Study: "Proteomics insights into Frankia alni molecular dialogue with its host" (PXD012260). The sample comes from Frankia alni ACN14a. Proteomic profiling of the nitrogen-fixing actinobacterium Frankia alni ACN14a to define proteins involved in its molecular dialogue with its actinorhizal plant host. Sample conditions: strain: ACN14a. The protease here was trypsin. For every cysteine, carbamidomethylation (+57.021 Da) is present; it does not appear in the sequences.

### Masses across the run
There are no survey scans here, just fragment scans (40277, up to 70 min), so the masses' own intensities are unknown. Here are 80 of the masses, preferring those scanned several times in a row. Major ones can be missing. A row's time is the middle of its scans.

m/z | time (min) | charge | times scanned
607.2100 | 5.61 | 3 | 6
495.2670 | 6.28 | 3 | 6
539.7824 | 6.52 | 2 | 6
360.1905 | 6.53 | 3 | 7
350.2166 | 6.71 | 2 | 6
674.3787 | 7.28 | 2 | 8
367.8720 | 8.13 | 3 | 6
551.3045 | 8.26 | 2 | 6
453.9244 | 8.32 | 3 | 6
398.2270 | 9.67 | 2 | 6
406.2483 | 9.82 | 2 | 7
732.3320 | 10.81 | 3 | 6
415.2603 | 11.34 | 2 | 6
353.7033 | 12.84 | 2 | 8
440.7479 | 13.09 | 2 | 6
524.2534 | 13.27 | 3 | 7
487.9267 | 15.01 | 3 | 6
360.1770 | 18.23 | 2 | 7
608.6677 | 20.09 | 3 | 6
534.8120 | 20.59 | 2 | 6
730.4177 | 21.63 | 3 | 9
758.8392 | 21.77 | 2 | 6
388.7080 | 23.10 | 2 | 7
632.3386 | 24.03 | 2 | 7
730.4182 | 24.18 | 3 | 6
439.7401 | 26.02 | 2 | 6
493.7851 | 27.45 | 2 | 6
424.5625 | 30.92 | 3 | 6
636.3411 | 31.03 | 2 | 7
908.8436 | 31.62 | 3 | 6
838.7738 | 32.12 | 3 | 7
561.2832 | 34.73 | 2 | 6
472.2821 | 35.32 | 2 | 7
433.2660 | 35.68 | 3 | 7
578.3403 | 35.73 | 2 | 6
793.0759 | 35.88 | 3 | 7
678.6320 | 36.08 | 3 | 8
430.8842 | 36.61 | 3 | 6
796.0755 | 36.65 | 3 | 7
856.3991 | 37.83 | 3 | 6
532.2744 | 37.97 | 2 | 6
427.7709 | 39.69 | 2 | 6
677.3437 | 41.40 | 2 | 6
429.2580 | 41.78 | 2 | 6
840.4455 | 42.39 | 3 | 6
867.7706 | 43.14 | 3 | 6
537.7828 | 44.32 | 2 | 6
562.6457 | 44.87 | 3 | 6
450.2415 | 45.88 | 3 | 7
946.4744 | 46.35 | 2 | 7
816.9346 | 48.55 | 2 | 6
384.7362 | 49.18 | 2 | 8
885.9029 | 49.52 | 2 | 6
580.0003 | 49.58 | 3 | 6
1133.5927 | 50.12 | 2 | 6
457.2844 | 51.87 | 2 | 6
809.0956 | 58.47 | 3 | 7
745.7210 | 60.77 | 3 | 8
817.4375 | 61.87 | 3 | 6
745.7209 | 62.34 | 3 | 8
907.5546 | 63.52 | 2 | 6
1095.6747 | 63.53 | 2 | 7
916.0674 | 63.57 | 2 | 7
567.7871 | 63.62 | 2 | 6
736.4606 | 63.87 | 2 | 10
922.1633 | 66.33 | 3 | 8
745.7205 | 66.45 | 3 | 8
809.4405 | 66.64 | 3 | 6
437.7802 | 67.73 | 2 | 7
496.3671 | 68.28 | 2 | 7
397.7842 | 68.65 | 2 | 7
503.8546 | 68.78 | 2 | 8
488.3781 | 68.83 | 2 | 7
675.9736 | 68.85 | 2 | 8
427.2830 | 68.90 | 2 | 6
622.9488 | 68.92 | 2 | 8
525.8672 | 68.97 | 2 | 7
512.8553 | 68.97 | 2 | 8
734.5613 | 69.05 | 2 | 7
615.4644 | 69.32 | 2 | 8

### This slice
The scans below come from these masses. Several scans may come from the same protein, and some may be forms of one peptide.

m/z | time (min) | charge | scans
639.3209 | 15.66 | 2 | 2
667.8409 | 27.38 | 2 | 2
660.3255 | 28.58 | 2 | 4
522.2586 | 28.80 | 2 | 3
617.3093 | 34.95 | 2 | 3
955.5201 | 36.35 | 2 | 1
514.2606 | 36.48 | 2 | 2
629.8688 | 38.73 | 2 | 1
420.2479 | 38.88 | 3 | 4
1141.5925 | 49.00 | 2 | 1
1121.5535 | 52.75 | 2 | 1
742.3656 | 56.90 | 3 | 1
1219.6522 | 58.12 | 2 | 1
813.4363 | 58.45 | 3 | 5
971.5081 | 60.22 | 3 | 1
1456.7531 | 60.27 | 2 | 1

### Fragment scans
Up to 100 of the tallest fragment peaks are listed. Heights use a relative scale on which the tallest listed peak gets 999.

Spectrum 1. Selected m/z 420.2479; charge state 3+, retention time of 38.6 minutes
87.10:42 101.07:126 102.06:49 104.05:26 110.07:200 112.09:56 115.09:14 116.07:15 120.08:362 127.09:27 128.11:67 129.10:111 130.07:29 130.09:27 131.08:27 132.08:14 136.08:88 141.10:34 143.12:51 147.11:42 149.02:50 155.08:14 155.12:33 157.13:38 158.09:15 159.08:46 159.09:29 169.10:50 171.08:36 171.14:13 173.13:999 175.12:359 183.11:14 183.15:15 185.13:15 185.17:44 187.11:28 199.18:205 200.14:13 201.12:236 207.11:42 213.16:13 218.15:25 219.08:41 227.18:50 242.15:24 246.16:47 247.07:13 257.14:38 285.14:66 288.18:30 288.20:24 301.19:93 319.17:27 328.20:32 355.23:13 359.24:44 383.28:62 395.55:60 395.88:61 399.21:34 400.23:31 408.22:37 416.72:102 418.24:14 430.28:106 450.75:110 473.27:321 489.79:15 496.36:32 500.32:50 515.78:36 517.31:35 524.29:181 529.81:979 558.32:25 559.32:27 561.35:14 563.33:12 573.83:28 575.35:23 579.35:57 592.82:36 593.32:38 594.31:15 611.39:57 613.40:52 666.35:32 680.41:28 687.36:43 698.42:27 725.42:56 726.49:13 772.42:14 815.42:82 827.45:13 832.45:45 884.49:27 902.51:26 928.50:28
Assignments: 175.12 is y1, 575.35 is y4, 288.18 is y4^2, 832.45 is y6, 416.72 is y6^2, 473.27 is y7^2, 529.81 is y8^2, 579.35 is y9^2, 201.12 is b2, 158.09 is y1-NH3, 558.32 is y4-NH3, 687.36 is y5-NH3, 408.22 is y6-NH3^2, 183.11 is b2-H2O, 173.13 is a2, 185.17 is internal-VI-CO, 199.18 is internal-II-CO, 213.16 is internal-VI, 227.18 is internal-II, 242.15 is internal-IQ, 355.23 is internal-IIQ, 101.07 is imm(Q), 102.06 is imm(E), 104.05 is imm(M), 112.09 is imm(R-NH3)
Call: TVIIQEMIRR [99%]
Source protein: ATP synthase subunit beta (atpD, Q0RDB4)

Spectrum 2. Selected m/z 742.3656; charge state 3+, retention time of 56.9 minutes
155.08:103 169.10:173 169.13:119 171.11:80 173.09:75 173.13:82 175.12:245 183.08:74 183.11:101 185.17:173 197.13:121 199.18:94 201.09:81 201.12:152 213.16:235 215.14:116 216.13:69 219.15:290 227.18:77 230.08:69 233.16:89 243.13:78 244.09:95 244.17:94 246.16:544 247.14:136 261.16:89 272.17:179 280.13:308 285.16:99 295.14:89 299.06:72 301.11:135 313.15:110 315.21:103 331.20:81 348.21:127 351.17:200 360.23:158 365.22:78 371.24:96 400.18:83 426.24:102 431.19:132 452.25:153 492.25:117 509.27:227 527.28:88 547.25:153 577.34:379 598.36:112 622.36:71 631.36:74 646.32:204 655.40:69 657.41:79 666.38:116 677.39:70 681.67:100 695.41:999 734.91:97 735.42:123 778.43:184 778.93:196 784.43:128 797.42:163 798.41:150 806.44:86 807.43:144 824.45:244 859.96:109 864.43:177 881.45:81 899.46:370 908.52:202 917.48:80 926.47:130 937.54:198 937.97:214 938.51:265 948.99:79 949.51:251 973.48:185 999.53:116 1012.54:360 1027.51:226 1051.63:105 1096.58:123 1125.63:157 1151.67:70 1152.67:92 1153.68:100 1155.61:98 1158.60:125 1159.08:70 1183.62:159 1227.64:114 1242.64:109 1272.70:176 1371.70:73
Assignments: 666.38 is y6, 797.42 is y7, 926.47 is y8, 1027.51 is y9, 1155.61 is y10, 1242.64 is y11, 864.43 is y15^2, 937.97 is y16^2, 973.48 is y17^2, 681.67 is y18^3, 183.08 is b2, 280.13 is b3, 351.17 is b4, 201.12 is y4-NH3^2, 155.08 is a2
Call: (-17.03)-QAPAFDQLESKTEMFTTGIK [99%]
Source protein: ATP synthase subunit beta (atpD, Q0RDB4)
Likely also present: VFDGGAVPTNLTLLEPPVASPK (3+), giving 244.17 is y2, 331.20 is y3, 547.25 is b6, 646.32 is b7, 695.41 is y7, 824.45 is y8, 937.54 is y9, 1151.67 is y11

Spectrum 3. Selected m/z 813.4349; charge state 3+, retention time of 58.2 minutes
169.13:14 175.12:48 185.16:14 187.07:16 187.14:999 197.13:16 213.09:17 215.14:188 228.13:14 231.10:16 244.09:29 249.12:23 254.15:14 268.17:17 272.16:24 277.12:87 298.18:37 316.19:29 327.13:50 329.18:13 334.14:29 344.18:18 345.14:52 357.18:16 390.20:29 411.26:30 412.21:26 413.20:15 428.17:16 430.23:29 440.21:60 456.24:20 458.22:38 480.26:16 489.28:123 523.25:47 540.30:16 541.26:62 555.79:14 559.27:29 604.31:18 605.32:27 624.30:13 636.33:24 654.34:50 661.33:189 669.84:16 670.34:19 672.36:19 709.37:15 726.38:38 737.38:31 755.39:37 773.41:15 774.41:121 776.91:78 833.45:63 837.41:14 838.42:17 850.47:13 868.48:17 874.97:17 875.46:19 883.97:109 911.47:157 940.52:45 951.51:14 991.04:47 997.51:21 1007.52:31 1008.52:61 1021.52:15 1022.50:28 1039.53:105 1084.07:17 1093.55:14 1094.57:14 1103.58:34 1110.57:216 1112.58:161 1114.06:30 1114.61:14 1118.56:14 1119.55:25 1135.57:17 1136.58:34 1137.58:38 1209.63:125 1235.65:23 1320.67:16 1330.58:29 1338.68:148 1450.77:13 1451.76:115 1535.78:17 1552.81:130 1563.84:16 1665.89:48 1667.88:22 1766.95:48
Assignments: 175.12 is y1, 489.28 is y4, 604.31 is y5, 661.33 is y6, 774.41 is y7, 911.47 is y8, 456.24 is y8^2, 1039.53 is y9, 1110.57 is y10, 555.79 is y10^2, 1209.63 is y11, 605.32 is y11^2, 1338.68 is y12, 669.84 is y12^2, 1451.76 is y13, 726.38 is y13^2, 1552.81 is y14, 776.91 is y14^2, 1665.89 is y15, 833.45 is y15^2, 1766.95 is y16, 883.97 is y16^2, 940.52 is y17^2, 991.04 is y18^2, 1084.07 is y20^2, 1112.58 is y21^2, 215.14 is b2, 272.16 is b3, 329.18 is b4, 458.22 is b5, 559.27 is b6, 672.36 is b7, 773.41 is b8, 1021.52 is y9-H2O, 1022.50 is y9-NH3, 1320.67 is y12-H2O, 1535.78 is y14-NH3, 874.97 is y16-H2O^2, 875.46 is y16-NH3^2, 1103.58 is y21-H2O^2, 197.13 is b2-H2O, 254.15 is b3-H2O, 440.21 is b5-H2O, 541.26 is b6-H2O, 654.34 is b7-H2O, 755.39 is b8-H2O, 868.48 is b9-H2O, 187.14 is a2, 430.23 is a5, 187.07 is internal-GE, 213.09 is internal-ET-H2O, 228.13 is internal-IGG, 231.10 is internal-ET, 244.09 is internal-GGE, 298.18 is internal-TLT-H2O, 316.19 is internal-TLT, 344.18 is internal-ETL, 345.14 is internal-GGET, 357.18 is internal-IGGE, 670.34 is y12^2 M+1
Call: TIGGETLTLTLEVAQHIGDNTVR [99%]
Source protein: ATP synthase subunit beta (atpD, Q0RDB4)

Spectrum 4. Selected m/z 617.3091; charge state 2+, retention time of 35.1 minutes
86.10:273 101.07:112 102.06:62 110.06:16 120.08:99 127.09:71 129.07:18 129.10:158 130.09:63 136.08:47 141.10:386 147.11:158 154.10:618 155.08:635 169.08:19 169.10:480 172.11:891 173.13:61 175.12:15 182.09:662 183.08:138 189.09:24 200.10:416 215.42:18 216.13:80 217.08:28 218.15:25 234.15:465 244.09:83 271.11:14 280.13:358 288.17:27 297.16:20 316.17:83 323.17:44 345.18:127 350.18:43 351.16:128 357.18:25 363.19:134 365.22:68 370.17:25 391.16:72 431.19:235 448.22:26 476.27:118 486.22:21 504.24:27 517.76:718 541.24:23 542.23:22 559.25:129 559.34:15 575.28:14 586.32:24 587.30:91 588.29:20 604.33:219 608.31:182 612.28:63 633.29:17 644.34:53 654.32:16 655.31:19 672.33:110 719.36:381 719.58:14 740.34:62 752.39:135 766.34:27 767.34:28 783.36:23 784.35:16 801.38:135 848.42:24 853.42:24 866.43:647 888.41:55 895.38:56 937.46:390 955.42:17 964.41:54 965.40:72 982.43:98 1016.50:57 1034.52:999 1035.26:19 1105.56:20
Assignments: 147.11 is y1, 234.15 is y2, 363.19 is y3, 476.27 is y4, 604.33 is y5, 719.36 is y6, 866.43 is y7, 937.46 is y8, 1034.52 is y9, 517.76 is y9^2, 1105.56 is y10, 200.10 is b2, 297.16 is b3, 129.10 is y1-H2O, 130.09 is y1-NH3, 216.13 is y2-H2O, 345.18 is y3-H2O, 586.32 is y5-H2O, 587.30 is y5-NH3, 848.42 is y7-H2O, 1016.50 is y9-H2O, 182.09 is b2-H2O, 183.08 is b2-NH3, 280.13 is b3-NH3, 350.18 is b4-H2O, 351.16 is b4-NH3, 612.28 is b6-H2O, 740.34 is b7-H2O, 853.42 is b8-H2O, 101.07 is a1, 172.11 is a2, 608.31 is prec-H2O^2, 141.10 is internal-AP-CO, 169.10 is internal-AP, 189.09 is internal-ES-CO, 217.08 is internal-ES, 244.09 is internal-DQ, 316.17 is internal-PAF, 357.18 is internal-DQL, 391.16 is internal-FDQ, 431.19 is internal-PAFD, 504.24 is internal-FDQL, 559.25 is internal-PAFDQ, 672.33 is internal-PAFDQL, 86.10 is imm(L/I), 102.06 is imm(E), 120.08 is imm(F)
Call: QAPAFDQLESK [99%]
Source protein: ATP synthase subunit beta (atpD, Q0RDB4)

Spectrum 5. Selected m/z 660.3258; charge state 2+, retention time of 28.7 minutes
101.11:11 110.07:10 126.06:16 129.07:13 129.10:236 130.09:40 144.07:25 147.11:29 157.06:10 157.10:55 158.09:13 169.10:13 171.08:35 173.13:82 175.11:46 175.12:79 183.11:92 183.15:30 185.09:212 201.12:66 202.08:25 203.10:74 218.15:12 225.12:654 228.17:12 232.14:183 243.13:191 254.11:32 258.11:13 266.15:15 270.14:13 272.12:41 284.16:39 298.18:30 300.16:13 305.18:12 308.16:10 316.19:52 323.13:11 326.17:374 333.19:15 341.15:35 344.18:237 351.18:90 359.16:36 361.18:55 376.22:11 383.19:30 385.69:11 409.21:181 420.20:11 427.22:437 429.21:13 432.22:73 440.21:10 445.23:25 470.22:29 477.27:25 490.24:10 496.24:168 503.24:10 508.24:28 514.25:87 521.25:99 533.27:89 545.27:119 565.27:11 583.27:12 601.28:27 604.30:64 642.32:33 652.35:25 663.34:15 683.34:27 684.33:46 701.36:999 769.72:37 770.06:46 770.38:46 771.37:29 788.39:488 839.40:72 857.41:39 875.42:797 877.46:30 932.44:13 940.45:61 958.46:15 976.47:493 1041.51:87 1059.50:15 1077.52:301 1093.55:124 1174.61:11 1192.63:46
Assignments: 232.14 is y2, 361.18 is y3, 432.22 is y4, 533.27 is y5, 604.30 is y6, 701.36 is y7, 351.18 is y7^2, 788.39 is y8, 875.42 is y9, 976.47 is y10, 1077.52 is y11, 144.07 is b1, 243.13 is b2, 344.18 is b3, 445.23 is b4, 158.09 is y1-NH3, 683.34 is y7-H2O, 684.33 is y7-NH3, 770.38 is y8-H2O, 771.37 is y8-NH3, 385.69 is y8-H2O^2, 857.41 is y9-H2O, 429.21 is y9-H2O^2, 958.46 is y10-H2O, 1059.50 is y11-H2O, 225.12 is b2-H2O, 326.17 is b3-H2O, 427.22 is b4-H2O, 514.25 is b5-H2O, 601.28 is b6-H2O, 316.19 is a3, 157.10 is internal-SP-CO, 169.10 is internal-PA, 173.13 is internal-VT-CO, 175.11 is internal-TT-CO, 183.11 is internal-VT-H2O, 185.09 is internal-SP, 201.12 is internal-VT, 203.10 is internal-TT, 254.11 is internal-SSP-H2O, 258.11 is internal-AEG, 270.14 is internal-PAT, 272.12 is internal-SSP, 359.16 is internal-TAEG, 470.22 is internal-PATAE
Call: (+42.01)-TVTTSSPATAEGR [99%]
Source protein: ATP synthase subunit beta (atpD, Q0RDB4)

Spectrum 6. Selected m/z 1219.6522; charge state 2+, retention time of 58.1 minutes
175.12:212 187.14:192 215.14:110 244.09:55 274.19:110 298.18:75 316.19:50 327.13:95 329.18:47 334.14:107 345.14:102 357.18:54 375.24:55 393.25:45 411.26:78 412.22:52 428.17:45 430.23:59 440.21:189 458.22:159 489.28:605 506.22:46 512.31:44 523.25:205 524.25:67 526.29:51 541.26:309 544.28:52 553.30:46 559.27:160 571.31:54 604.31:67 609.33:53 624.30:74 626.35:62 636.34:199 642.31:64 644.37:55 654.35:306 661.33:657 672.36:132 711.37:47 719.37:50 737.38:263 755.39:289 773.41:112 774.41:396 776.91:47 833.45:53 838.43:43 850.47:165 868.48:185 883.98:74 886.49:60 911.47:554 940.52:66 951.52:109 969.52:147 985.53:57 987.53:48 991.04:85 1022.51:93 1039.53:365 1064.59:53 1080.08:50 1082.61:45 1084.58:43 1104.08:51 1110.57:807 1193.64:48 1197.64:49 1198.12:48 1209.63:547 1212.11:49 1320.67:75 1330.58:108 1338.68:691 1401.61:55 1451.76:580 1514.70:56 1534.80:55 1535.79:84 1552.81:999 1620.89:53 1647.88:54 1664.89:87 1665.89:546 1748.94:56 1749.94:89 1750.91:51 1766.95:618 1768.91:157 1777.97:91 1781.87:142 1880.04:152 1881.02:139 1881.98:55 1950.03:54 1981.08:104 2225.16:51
Same neutral mass as scan 3, at another charge and at about the same time. Recurring here: scan 3's y14, y14^2, y15, y15^2, y16, y16^2, y17^2 and y18^2.
Assignments: 175.12 is y1, 274.19 is y2, 375.24 is y3, 489.28 is y4, 604.31 is y5, 661.33 is y6, 774.41 is y7, 911.47 is y8, 1039.53 is y9, 1110.57 is y10, 1209.63 is y11, 1338.68 is y12, 1451.76 is y13, 1552.81 is y14, 776.91 is y14^2, 1665.89 is y15, 833.45 is y15^2, 1766.95 is y16, 883.98 is y16^2, 1880.04 is y17, 940.52 is y17^2, 1981.08 is y18, 991.04 is y18^2, 215.14 is b2, 329.18 is b4, 458.22 is b5, 559.27 is b6, 672.36 is b7, 773.41 is b8, 886.49 is b9, 987.53 is b10, 1664.89 is b16, 1777.97 is b17, 1950.03 is b19, 1022.51 is y9-NH3, 1320.67 is y12-H2O, 1534.80 is y14-H2O, 1535.79 is y14-NH3, 1748.94 is y16-H2O, 1104.08 is y21-NH3^2, 440.21 is b5-H2O, 541.26 is b6-H2O, 654.35 is b7-H2O, 755.39 is b8-H2O, 868.48 is b9-H2O, 969.52 is b10-H2O, 1082.61 is b11-H2O, 187.14 is a2, 430.23 is a5, 244.09 is internal-GGE, 298.18 is internal-TLT-H2O, 316.19 is internal-TLT, 345.14 is internal-GGET, 357.18 is internal-IGGE, 1749.94 is y16-H2O M+1
Call: TIGGETLTLTLEVAQHIGDNTVR [99%]
Source protein: ATP synthase subunit beta (atpD, Q0RDB4)

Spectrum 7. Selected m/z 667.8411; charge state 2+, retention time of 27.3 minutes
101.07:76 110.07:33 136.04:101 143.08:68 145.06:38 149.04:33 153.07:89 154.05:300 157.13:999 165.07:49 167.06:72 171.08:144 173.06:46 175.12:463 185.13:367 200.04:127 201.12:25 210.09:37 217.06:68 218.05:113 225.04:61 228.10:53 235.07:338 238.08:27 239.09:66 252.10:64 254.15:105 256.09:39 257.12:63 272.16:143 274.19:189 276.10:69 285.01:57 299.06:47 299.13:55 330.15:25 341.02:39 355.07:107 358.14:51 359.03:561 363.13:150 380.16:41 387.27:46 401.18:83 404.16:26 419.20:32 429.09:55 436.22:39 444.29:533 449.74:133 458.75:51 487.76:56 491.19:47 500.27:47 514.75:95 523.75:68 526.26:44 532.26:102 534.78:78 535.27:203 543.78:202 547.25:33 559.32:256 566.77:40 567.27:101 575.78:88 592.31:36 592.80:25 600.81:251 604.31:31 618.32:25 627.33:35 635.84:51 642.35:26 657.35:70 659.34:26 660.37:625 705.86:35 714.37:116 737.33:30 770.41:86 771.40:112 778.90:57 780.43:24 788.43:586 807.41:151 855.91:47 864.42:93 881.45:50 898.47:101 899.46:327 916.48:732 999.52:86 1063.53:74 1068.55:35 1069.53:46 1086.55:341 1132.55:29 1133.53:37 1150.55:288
Assignments: 175.12 is y1, 274.19 is y2, 387.27 is y3, 444.29 is y4, 559.32 is y5, 660.37 is y6, 788.43 is y7, 916.48 is y8, 458.75 is y8^2, 1063.53 is y9, 532.26 is y9^2, 1150.55 is y10, 575.78 is y10^2, 185.13 is b2, 272.16 is b3, 419.20 is b4, 547.25 is b5, 642.35 is y6-H2O, 770.41 is y7-H2O, 771.40 is y7-NH3, 898.47 is y8-H2O, 899.46 is y8-NH3, 449.74 is y8-H2O^2, 999.52 is y9-CH4SO, 500.27 is y9-CH4SO^2, 523.75 is y9-NH3^2, 1086.55 is y10-CH4SO, 1132.55 is y10-H2O, 1133.53 is y10-NH3, 543.78 is y10-CH4SO^2, 566.77 is y10-H2O^2, 567.27 is y10-NH3^2, 254.15 is b3-H2O, 401.18 is b4-H2O, 157.13 is a2, 635.84 is prec-CH4SO^2, 145.06 is internal-DG-CO, 173.06 is internal-DG, 201.12 is internal-IS, 217.06 is internal-SM(+15.99)-H2O, 235.07 is internal-SM(+15.99), 257.12 is internal-QQ, 276.10 is internal-M(+15.99)Q, 363.13 is internal-SM(+15.99)Q, 404.16 is internal-M(+15.99)QQ, 491.19 is internal-SM(+15.99)QQ, 101.07 is imm(Q)
Call: AISM(+15.99)QQTDGLVR [99%]
Source protein: ATP synthase subunit beta (atpD, Q0RDB4)

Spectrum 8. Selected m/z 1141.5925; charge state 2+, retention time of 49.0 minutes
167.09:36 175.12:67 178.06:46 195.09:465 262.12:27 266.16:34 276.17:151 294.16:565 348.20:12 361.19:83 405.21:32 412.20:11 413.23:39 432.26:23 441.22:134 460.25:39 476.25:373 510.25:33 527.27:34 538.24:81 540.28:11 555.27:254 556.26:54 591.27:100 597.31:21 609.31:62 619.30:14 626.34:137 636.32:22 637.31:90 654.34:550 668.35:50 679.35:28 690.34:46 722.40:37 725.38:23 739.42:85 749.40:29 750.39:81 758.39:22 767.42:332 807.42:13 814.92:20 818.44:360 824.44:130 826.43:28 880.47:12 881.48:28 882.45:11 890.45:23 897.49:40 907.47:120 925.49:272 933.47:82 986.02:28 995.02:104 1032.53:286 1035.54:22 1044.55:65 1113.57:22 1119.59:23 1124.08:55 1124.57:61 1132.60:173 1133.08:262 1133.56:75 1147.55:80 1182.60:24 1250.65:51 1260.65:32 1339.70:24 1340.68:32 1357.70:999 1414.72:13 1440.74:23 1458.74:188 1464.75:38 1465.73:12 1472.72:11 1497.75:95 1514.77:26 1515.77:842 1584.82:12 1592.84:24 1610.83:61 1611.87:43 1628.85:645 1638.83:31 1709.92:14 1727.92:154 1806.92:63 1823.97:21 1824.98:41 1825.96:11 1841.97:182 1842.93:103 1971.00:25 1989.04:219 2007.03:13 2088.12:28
Assignments: 175.12 is y1, 276.17 is y2, 405.21 is y3, 476.25 is y4, 591.27 is y5, 690.34 is y6, 818.44 is y7, 933.47 is y8, 1032.53 is y9, 1147.55 is y10, 1260.65 is y11, 1357.70 is y12, 679.35 is y12^2, 1458.74 is y13, 1515.77 is y14, 758.39 is y14^2, 1628.85 is y15, 814.92 is y15^2, 1727.92 is y16, 1841.97 is y17, 1989.04 is y18, 995.02 is y18^2, 2088.12 is y19, 1044.55 is y19^2, 195.09 is b2, 294.16 is b3, 441.22 is b4, 555.27 is b5, 654.34 is b6, 767.42 is b7, 824.44 is b8, 925.49 is b9, 1250.65 is b12, 1464.75 is b14, 1592.84 is b15, 1806.92 is b17, 2007.03 is b19, 1339.70 is y12-H2O, 1340.68 is y12-NH3, 1440.74 is y13-H2O, 1497.75 is y14-H2O, 1610.83 is y15-H2O, 1709.92 is y16-H2O, 1823.97 is y17-H2O, 1971.00 is y18-H2O, 986.02 is y18-H2O^2, 1035.54 is y19-H2O^2, 538.24 is b5-NH3, 636.32 is b6-H2O, 637.31 is b6-NH3, 749.40 is b7-H2O, 750.39 is b7-NH3, 807.42 is b8-NH3, 907.47 is b9-H2O, 167.09 is a2, 266.16 is a3, 413.23 is a4, 527.27 is a5, 626.34 is a6, 739.42 is a7, 897.49 is a9, 1132.60 is prec-H2O^2, 1133.08 is prec-NH3^2, 262.12 is internal-FN, 361.19 is internal-VFN, 460.25 is internal-VFNV, 1824.98 is y17-H2O M+1
Call: GHVFNVLGTPLDVDKVDAETR [99%]
Source protein: ATP synthase subunit beta (atpD, Q0RDB4)

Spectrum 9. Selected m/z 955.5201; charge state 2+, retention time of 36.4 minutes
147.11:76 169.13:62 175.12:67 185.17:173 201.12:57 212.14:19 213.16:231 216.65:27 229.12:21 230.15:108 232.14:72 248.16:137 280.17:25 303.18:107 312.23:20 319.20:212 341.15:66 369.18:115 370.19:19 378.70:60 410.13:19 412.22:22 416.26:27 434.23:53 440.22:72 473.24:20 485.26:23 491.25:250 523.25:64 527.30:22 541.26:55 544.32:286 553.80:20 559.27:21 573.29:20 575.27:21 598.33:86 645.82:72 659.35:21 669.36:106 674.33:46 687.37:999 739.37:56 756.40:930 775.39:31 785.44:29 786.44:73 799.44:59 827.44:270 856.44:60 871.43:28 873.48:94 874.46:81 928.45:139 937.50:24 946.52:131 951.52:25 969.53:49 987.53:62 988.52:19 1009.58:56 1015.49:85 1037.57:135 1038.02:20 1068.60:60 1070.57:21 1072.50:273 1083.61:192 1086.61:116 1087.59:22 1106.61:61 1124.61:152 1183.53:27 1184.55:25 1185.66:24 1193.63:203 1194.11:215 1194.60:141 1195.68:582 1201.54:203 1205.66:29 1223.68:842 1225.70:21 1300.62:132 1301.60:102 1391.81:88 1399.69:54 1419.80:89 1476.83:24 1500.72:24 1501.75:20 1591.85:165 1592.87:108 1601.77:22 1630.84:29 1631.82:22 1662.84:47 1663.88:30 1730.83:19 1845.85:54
Assignments: 147.11 is y1, 248.16 is y2, 319.20 is y3, 434.23 is y4, 491.25 is y5, 687.37 is y7, 786.44 is y8, 873.48 is y9, 1083.61 is y11, 598.33 is b6, 756.40 is b8, 827.44 is b9, 1037.57 is b11, 1124.61 is b12, 1223.68 is b13, 1419.80 is b15, 1591.85 is b17, 230.15 is y2-H2O, 473.24 is y5-H2O, 573.29 is y6-NH3, 669.36 is y7-H2O, 856.44 is y9-NH3, 969.53 is y10-NH3, 485.26 is y10-NH3^2, 739.37 is b8-NH3, 553.80 is b12-H2O^2, 1205.66 is b13-H2O, 799.44 is a9, 1009.58 is a11, 1195.68 is a13, 1391.81 is a15, 946.52 is prec-H2O^2, 201.12 is internal-IS, 369.18 is internal-PVGD, 440.22 is internal-PVGDA, 541.26 is internal-PVGDAT
Call: GAVVRDTGAPISVPVGDATK [99%]
Source protein: ATP synthase subunit beta (atpD, Q0RDB4)

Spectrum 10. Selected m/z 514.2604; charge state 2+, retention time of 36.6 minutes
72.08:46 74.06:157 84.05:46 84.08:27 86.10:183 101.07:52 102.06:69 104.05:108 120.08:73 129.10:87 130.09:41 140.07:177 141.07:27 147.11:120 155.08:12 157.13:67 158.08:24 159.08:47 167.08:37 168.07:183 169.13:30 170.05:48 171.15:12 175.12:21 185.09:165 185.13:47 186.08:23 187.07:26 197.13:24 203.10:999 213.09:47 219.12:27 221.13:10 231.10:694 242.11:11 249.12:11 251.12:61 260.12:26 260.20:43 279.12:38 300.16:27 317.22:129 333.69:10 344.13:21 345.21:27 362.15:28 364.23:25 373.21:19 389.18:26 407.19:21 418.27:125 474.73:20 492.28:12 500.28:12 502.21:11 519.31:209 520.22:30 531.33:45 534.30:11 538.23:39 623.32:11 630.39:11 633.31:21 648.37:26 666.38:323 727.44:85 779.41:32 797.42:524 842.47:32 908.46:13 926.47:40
Compared with scan 2, the neutral mass is about 1197.57 Da lighter. Shared peaks include that scan's y6, y7 and y8.
Assignments: 147.11 is y1, 260.20 is y2, 317.22 is y3, 418.27 is y4, 519.31 is y5, 666.38 is y6, 333.69 is y6^2, 797.42 is y7, 926.47 is y8, 231.10 is b2, 129.10 is y1-H2O, 130.09 is y1-NH3, 648.37 is y6-H2O, 779.41 is y7-H2O, 908.46 is y8-H2O, 213.09 is b2-H2O, 344.13 is b3-H2O, 74.06 is a1, 203.10 is a2, 141.07 is internal-TG-H2O, 159.08 is internal-TG, 221.13 is internal-FT-CO, 242.11 is internal-TTG-H2O, 249.12 is internal-FT, 251.12 is internal-MF-CO, 260.12 is internal-TTG, 279.12 is internal-MF, 373.21 is internal-TTGI, 407.19 is internal-FTTG, 84.05 is imm(E-H2O), 84.08 is imm(K-NH3), 86.10 is imm(L/I), 102.06 is imm(E), 104.05 is imm(M), 120.08 is imm(F)
Call: TEMFTTGIK [99%]
Source protein: ATP synthase subunit beta (atpD, Q0RDB4)
Likely also present: IADPVLAATR (2+), giving 175.12 is y1, 185.13 is b2, 300.16 is b3, 630.39 is y6, 727.44 is y7, 842.47 is y8

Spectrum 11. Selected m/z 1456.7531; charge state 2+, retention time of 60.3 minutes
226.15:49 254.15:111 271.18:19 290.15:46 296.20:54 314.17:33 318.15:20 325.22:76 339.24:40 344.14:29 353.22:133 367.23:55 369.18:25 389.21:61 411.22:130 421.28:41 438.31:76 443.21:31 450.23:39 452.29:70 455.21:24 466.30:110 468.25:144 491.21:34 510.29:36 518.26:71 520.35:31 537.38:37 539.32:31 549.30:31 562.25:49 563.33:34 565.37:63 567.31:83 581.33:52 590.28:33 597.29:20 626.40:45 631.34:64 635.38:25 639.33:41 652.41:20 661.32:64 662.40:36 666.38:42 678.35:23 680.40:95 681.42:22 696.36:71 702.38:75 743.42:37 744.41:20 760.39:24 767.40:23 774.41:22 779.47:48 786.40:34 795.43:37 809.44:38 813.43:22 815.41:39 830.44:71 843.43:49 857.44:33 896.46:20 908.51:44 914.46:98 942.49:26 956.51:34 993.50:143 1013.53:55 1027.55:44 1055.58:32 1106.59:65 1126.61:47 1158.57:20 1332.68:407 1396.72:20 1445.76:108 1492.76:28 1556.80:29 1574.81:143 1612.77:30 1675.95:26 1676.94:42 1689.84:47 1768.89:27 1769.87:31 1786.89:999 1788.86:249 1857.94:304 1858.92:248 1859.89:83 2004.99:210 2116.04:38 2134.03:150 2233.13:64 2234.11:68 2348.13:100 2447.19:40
Assignments: 290.15 is y2, 389.21 is y3, 518.26 is y4, 631.34 is y5, 702.38 is y6, 830.44 is y7, 993.50 is y8, 1106.59 is y9, 1332.68 is y11, 1445.76 is y12, 1574.81 is y13, 1689.84 is y14, 1786.89 is y15, 1857.94 is y16, 2004.99 is y17, 2134.03 is y18, 2348.13 is y20, 2447.19 is y21, 367.23 is b4, 466.30 is b5, 565.37 is b6, 680.40 is b7, 779.47 is b8, 908.51 is b9, 1055.58 is b10, 1126.61 is b11, 1556.80 is y13-H2O, 1769.87 is y15-NH3, 2116.04 is y18-H2O, 339.24 is a4, 438.31 is a5, 537.38 is a6, 652.41 is a7, 254.15 is internal-GPV, 296.20 is internal-PVV, 314.17 is internal-VVD, 344.14 is internal-DVE, 353.22 is internal-GPVV, 411.22 is internal-PVVD, 443.21 is internal-VDVE, 455.21 is internal-PDEL, 491.21 is internal-DVEF, 510.29 is internal-PVVDV, 639.33 is internal-PVVDVE
Call: VIGPVVDVEFAPDELPEIYQALEVDR [99%]
Source protein: ATP synthase subunit beta (atpD, Q0RDB4)

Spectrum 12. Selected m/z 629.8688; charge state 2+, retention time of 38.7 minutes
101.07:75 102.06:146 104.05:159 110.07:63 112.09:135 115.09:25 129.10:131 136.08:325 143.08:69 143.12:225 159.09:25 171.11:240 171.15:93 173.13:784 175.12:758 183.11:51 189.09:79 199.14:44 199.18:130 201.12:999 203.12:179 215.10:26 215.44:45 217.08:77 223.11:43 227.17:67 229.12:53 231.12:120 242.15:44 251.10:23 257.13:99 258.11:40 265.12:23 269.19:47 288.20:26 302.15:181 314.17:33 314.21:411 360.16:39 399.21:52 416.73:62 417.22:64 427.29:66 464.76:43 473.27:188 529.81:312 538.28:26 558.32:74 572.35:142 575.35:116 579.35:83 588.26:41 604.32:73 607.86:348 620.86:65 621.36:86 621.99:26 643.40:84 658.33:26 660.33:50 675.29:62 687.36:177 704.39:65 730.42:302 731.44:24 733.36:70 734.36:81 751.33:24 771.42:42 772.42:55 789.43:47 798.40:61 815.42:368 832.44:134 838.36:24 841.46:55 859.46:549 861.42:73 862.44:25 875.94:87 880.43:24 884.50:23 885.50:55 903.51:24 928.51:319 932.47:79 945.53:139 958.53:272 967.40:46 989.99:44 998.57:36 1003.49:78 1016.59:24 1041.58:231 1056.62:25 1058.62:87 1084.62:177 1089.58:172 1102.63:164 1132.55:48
Same neutral mass as scan 1, at another charge and at about the same time. Recurring here: that scan's b2, y1, y4, y6, y6^2, y7^2, y8^2 and y9^2.
Assignments: 175.12 is y1, 575.35 is y4, 704.39 is y5, 832.44 is y6, 416.73 is y6^2, 945.53 is y7, 473.27 is y7^2, 1058.62 is y8, 529.81 is y8^2, 579.35 is y9^2, 201.12 is b2, 314.21 is b3, 427.29 is b4, 815.42 is b7, 928.51 is b8, 1084.62 is b9, 558.32 is y4-NH3, 687.36 is y5-NH3, 464.76 is y7-NH3^2, 1041.58 is y8-NH3, 183.11 is b2-H2O, 798.40 is b7-NH3, 173.13 is a2, 1056.62 is a9, 620.86 is prec-H2O^2, 621.36 is prec-NH3^2, 199.18 is internal-II-CO, 227.17 is internal-II, 242.15 is internal-IQ, 258.11 is internal-QE, 101.07 is imm(Q), 102.06 is imm(E), 104.05 is imm(M), 112.09 is imm(R-NH3)
Call: TVIIQEMIRR [99%]
Source protein: ATP synthase subunit beta (atpD, Q0RDB4)
Likely also present: AVMVESAGQVLR (2+), giving 171.11 is b2, 288.20 is y2, 302.15 is b3, 572.35 is y5, 730.42 is y7, 859.46 is y8, 958.53 is y9, 1089.58 is y10

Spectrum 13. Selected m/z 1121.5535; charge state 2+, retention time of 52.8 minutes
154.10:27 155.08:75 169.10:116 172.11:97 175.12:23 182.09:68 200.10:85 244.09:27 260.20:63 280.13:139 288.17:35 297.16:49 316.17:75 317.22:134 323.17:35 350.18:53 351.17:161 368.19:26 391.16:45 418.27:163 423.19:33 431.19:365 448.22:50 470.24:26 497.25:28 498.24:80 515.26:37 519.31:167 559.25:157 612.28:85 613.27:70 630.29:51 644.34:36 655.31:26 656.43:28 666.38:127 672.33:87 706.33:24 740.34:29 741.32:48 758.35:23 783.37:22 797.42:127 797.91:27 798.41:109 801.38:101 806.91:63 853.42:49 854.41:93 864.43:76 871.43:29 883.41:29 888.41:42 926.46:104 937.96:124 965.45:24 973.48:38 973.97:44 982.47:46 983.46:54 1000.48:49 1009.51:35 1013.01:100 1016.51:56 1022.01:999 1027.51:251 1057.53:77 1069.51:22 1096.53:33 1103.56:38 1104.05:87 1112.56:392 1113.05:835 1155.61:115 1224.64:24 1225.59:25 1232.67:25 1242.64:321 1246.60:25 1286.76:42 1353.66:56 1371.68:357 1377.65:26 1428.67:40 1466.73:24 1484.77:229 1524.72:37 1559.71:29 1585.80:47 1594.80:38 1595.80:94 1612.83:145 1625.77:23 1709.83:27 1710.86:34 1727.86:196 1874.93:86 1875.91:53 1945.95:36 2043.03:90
Compared with scan 2, this peptide measures about 17.02 Da heavier. Recurring here: that scan's y7, y8, y9, y10, y11, y15^2, y16^2 and y17^2. Shifted by that mass: that scan's b4 to 368.19.
Assignments: 260.20 is y2, 317.22 is y3, 418.27 is y4, 519.31 is y5, 666.38 is y6, 797.42 is y7, 926.46 is y8, 1027.51 is y9, 1155.61 is y10, 1242.64 is y11, 1371.68 is y12, 1484.77 is y13, 1612.83 is y14, 806.91 is y14^2, 1727.86 is y15, 864.43 is y15^2, 1874.93 is y16, 937.96 is y16^2, 1945.95 is y17, 973.48 is y17^2, 2043.03 is y18, 1022.01 is y18^2, 1057.53 is y19^2, 200.10 is b2, 297.16 is b3, 368.19 is b4, 515.26 is b5, 630.29 is b6, 758.35 is b7, 871.43 is b8, 1000.48 is b9, 1009.51 is y9-H2O, 1224.64 is y11-H2O, 1353.66 is y12-H2O, 1595.80 is y14-NH3, 797.91 is y14-H2O^2, 1709.83 is y15-H2O, 1013.01 is y18-H2O^2, 182.09 is b2-H2O, 280.13 is b3-NH3, 350.18 is b4-H2O, 351.17 is b4-NH3, 497.25 is b5-H2O, 498.24 is b5-NH3, 612.28 is b6-H2O, 613.27 is b6-NH3, 740.34 is b7-H2O, 741.32 is b7-NH3, 853.42 is b8-H2O, 854.41 is b8-NH3, 982.47 is b9-H2O, 1428.67 is b13-NH3, 1559.71 is b14-NH3, 172.11 is a2, 1112.56 is prec-H2O^2, 1113.05 is prec-NH3^2, 169.10 is internal-AP, 244.09 is internal-DQ, 316.17 is internal-PAF, 391.16 is internal-FDQ, 431.19 is internal-PAFD, 559.25 is internal-PAFDQ, 672.33 is internal-PAFDQL
Call: QAPAFDQLESKTEMFTTGIK [99%]
Source protein: ATP synthase subunit beta (atpD, Q0RDB4)

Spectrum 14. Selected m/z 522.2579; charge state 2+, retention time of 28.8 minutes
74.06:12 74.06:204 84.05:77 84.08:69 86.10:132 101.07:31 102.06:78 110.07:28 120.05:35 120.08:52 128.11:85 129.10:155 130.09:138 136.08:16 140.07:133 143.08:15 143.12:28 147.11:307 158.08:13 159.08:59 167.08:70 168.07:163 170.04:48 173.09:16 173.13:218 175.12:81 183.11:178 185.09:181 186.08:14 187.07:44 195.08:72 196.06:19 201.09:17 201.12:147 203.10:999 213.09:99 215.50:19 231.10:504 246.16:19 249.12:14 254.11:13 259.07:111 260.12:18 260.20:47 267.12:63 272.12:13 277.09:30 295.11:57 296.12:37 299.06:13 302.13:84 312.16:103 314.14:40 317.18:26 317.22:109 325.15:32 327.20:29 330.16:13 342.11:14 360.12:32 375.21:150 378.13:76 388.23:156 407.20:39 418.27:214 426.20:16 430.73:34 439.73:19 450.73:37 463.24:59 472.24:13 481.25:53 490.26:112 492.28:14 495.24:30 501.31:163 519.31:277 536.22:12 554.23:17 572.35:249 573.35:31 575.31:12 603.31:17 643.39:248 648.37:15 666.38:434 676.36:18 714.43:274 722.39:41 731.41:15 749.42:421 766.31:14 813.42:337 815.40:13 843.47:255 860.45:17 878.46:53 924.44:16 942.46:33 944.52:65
Compared with scan 10, the neutral mass is about 15.99 Da heavier. Recurring here: that scan's b2, y1, y2, y3, y4, y5 and y6. Shifted by that mass: scan 10's y7 to 813.42, y8 to 942.46.
Assignments: 147.11 is y1, 260.20 is y2, 317.22 is y3, 418.27 is y4, 519.31 is y5, 666.38 is y6, 813.42 is y7, 942.46 is y8, 231.10 is b2, 378.13 is b3, 129.10 is y1-H2O, 130.09 is y1-NH3, 201.12 is y4-NH3^2, 648.37 is y6-H2O, 749.42 is y7-CH4SO, 878.46 is y8-CH4SO, 924.44 is y8-H2O, 213.09 is b2-H2O, 314.14 is b3-CH4SO, 360.12 is b3-H2O, 766.31 is b7-H2O, 74.06 is a1, 203.10 is a2, 490.26 is prec-CH4SO^2, 159.08 is internal-TG, 249.12 is internal-FT, 259.07 is internal-EM(+15.99)-H2O, 260.12 is internal-TTG, 267.12 is internal-M(+15.99)F-CO, 277.09 is internal-EM(+15.99), 295.11 is internal-M(+15.99)F, 84.05 is imm(E-H2O), 84.08 is imm(K-NH3), 86.10 is imm(L/I), 102.06 is imm(E), 120.08 is imm(F)
Call: TEM(+15.99)FTTGIK [99%]
Source protein: ATP synthase subunit beta (atpD, Q0RDB4)

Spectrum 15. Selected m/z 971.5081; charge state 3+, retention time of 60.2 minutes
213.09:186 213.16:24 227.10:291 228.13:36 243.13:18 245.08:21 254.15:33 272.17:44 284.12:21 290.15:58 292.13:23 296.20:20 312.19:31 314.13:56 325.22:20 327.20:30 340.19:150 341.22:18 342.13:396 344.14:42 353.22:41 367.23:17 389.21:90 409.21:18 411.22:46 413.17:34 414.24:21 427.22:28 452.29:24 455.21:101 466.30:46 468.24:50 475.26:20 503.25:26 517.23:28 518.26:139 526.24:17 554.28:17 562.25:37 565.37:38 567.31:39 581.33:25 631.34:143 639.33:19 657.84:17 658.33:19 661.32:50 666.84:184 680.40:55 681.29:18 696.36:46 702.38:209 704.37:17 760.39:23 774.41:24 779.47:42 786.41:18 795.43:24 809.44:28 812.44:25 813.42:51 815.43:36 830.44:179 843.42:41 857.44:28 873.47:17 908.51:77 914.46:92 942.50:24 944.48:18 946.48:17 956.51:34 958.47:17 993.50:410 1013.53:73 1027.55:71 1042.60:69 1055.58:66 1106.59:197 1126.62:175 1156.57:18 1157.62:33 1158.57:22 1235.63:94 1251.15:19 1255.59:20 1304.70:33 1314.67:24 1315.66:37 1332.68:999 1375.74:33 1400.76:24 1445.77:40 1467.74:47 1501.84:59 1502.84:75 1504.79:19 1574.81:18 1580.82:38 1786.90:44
Same neutral mass as scan 11, at another charge and at about the same time. The peaks in common include scan 11's y6, y7, y8, y9, y11, y12, y13 and y15.
Assignments: 290.15 is y2, 389.21 is y3, 518.26 is y4, 631.34 is y5, 702.38 is y6, 830.44 is y7, 993.50 is y8, 1106.59 is y9, 1235.63 is y10, 1332.68 is y11, 666.84 is y11^2, 1445.77 is y12, 1574.81 is y13, 1786.90 is y15, 213.16 is b2, 367.23 is b4, 466.30 is b5, 565.37 is b6, 680.40 is b7, 779.47 is b8, 908.51 is b9, 1055.58 is b10, 1126.62 is b11, 1467.74 is b14, 1580.82 is b15, 813.42 is y7-NH3, 1314.67 is y11-H2O, 1315.66 is y11-NH3, 657.84 is y11-H2O^2, 658.33 is y11-NH3^2, 213.09 is internal-PD, 227.10 is internal-PE, 243.13 is internal-EL, 245.08 is internal-DE, 254.15 is internal-GPV, 284.12 is internal-APD, 292.13 is internal-YQ, 296.20 is internal-PVV, 340.19 is internal-ELP, 342.13 is internal-PDE, 344.14 is internal-DVE, 353.22 is internal-GPVV, 411.22 is internal-PVVD, 413.17 is internal-APDE, 455.21 is internal-PDEL, 503.25 is internal-PEIY, 639.33 is internal-PVVDVE
Call: VIGPVVDVEFAPDELPEIYQALEVDR [90%]
Source protein: ATP synthase subunit beta (atpD, Q0RDB4)

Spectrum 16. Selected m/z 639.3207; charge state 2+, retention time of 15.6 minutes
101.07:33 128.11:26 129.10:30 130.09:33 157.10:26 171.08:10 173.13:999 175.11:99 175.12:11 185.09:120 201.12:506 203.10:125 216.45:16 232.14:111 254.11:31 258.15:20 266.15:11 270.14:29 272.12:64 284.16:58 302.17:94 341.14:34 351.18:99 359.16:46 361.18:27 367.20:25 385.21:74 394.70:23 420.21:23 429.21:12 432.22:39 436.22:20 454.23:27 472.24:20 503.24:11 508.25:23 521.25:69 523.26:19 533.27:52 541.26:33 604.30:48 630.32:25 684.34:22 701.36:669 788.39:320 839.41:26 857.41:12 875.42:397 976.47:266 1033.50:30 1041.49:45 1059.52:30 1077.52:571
Compared with scan 5, the neutral mass is about 42.01 Da lighter. Shared peaks include that scan's y5, y6, y7, y7^2, y8, y9, y10 and y11. Moved by the same mass: that scan's b2 to 201.12, b3 to 302.17.
Assignments: 175.12 is y1, 232.14 is y2, 361.18 is y3, 432.22 is y4, 533.27 is y5, 604.30 is y6, 701.36 is y7, 351.18 is y7^2, 788.39 is y8, 394.70 is y8^2, 875.42 is y9, 976.47 is y10, 1077.52 is y11, 201.12 is b2, 302.17 is b3, 857.41 is y9-H2O, 429.21 is y9-H2O^2, 1059.52 is y11-H2O, 284.16 is b3-H2O, 385.21 is b4-H2O, 472.24 is b5-H2O, 173.13 is a2, 630.32 is prec-H2O^2, 157.10 is internal-SP-CO, 175.11 is internal-TT-CO, 185.09 is internal-SP, 203.10 is internal-TT, 254.11 is internal-SSP-H2O, 270.14 is internal-PAT, 272.12 is internal-SSP, 359.16 is internal-TAEG
Call: TVTTSSPATAEGR [99%]
Source protein: ATP synthase subunit beta (atpD, Q0RDB4)

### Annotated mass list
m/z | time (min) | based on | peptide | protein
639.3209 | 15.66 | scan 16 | TVTTSSPATAEGR | atpD
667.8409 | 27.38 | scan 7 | AISM(+15.99)QQTDGLVR | atpD
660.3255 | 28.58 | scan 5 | (+42.01)-TVTTSSPATAEGR | atpD
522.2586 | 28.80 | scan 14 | TEM(+15.99)FTTGIK | atpD
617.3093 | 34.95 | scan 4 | QAPAFDQLESK | atpD
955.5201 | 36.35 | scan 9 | GAVVRDTGAPISVPVGDATK | atpD
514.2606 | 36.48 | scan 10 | TEMFTTGIK | atpD
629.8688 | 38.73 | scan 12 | TVIIQEMIRR | atpD
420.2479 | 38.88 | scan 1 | TVIIQEMIRR | atpD
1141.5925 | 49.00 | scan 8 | GHVFNVLGTPLDVDKVDAETR | atpD
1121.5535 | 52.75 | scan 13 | QAPAFDQLESKTEMFTTGIK | atpD
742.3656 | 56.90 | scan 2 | (-17.03)-QAPAFDQLESKTEMFTTGIK | atpD
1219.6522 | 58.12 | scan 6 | TIGGETLTLTLEVAQHIGDNTVR | atpD
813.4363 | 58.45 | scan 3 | TIGGETLTLTLEVAQHIGDNTVR | atpD
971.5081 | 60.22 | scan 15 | VIGPVVDVEFAPDELPEIYQALEVDR | atpD
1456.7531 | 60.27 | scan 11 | VIGPVVDVEFAPDELPEIYQALEVDR | atpD

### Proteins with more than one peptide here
- Scans 1, 2, 3, 4, 5, 6, 7, 8, 9, 10, 11, 12, 13, 14, 15 and 16: 10 peptides of ATP synthase subunit beta (atpD, Q0RDB4). These scans cover residues 2-14, 24-125, 131-150 and 175-184 of its 479 residues.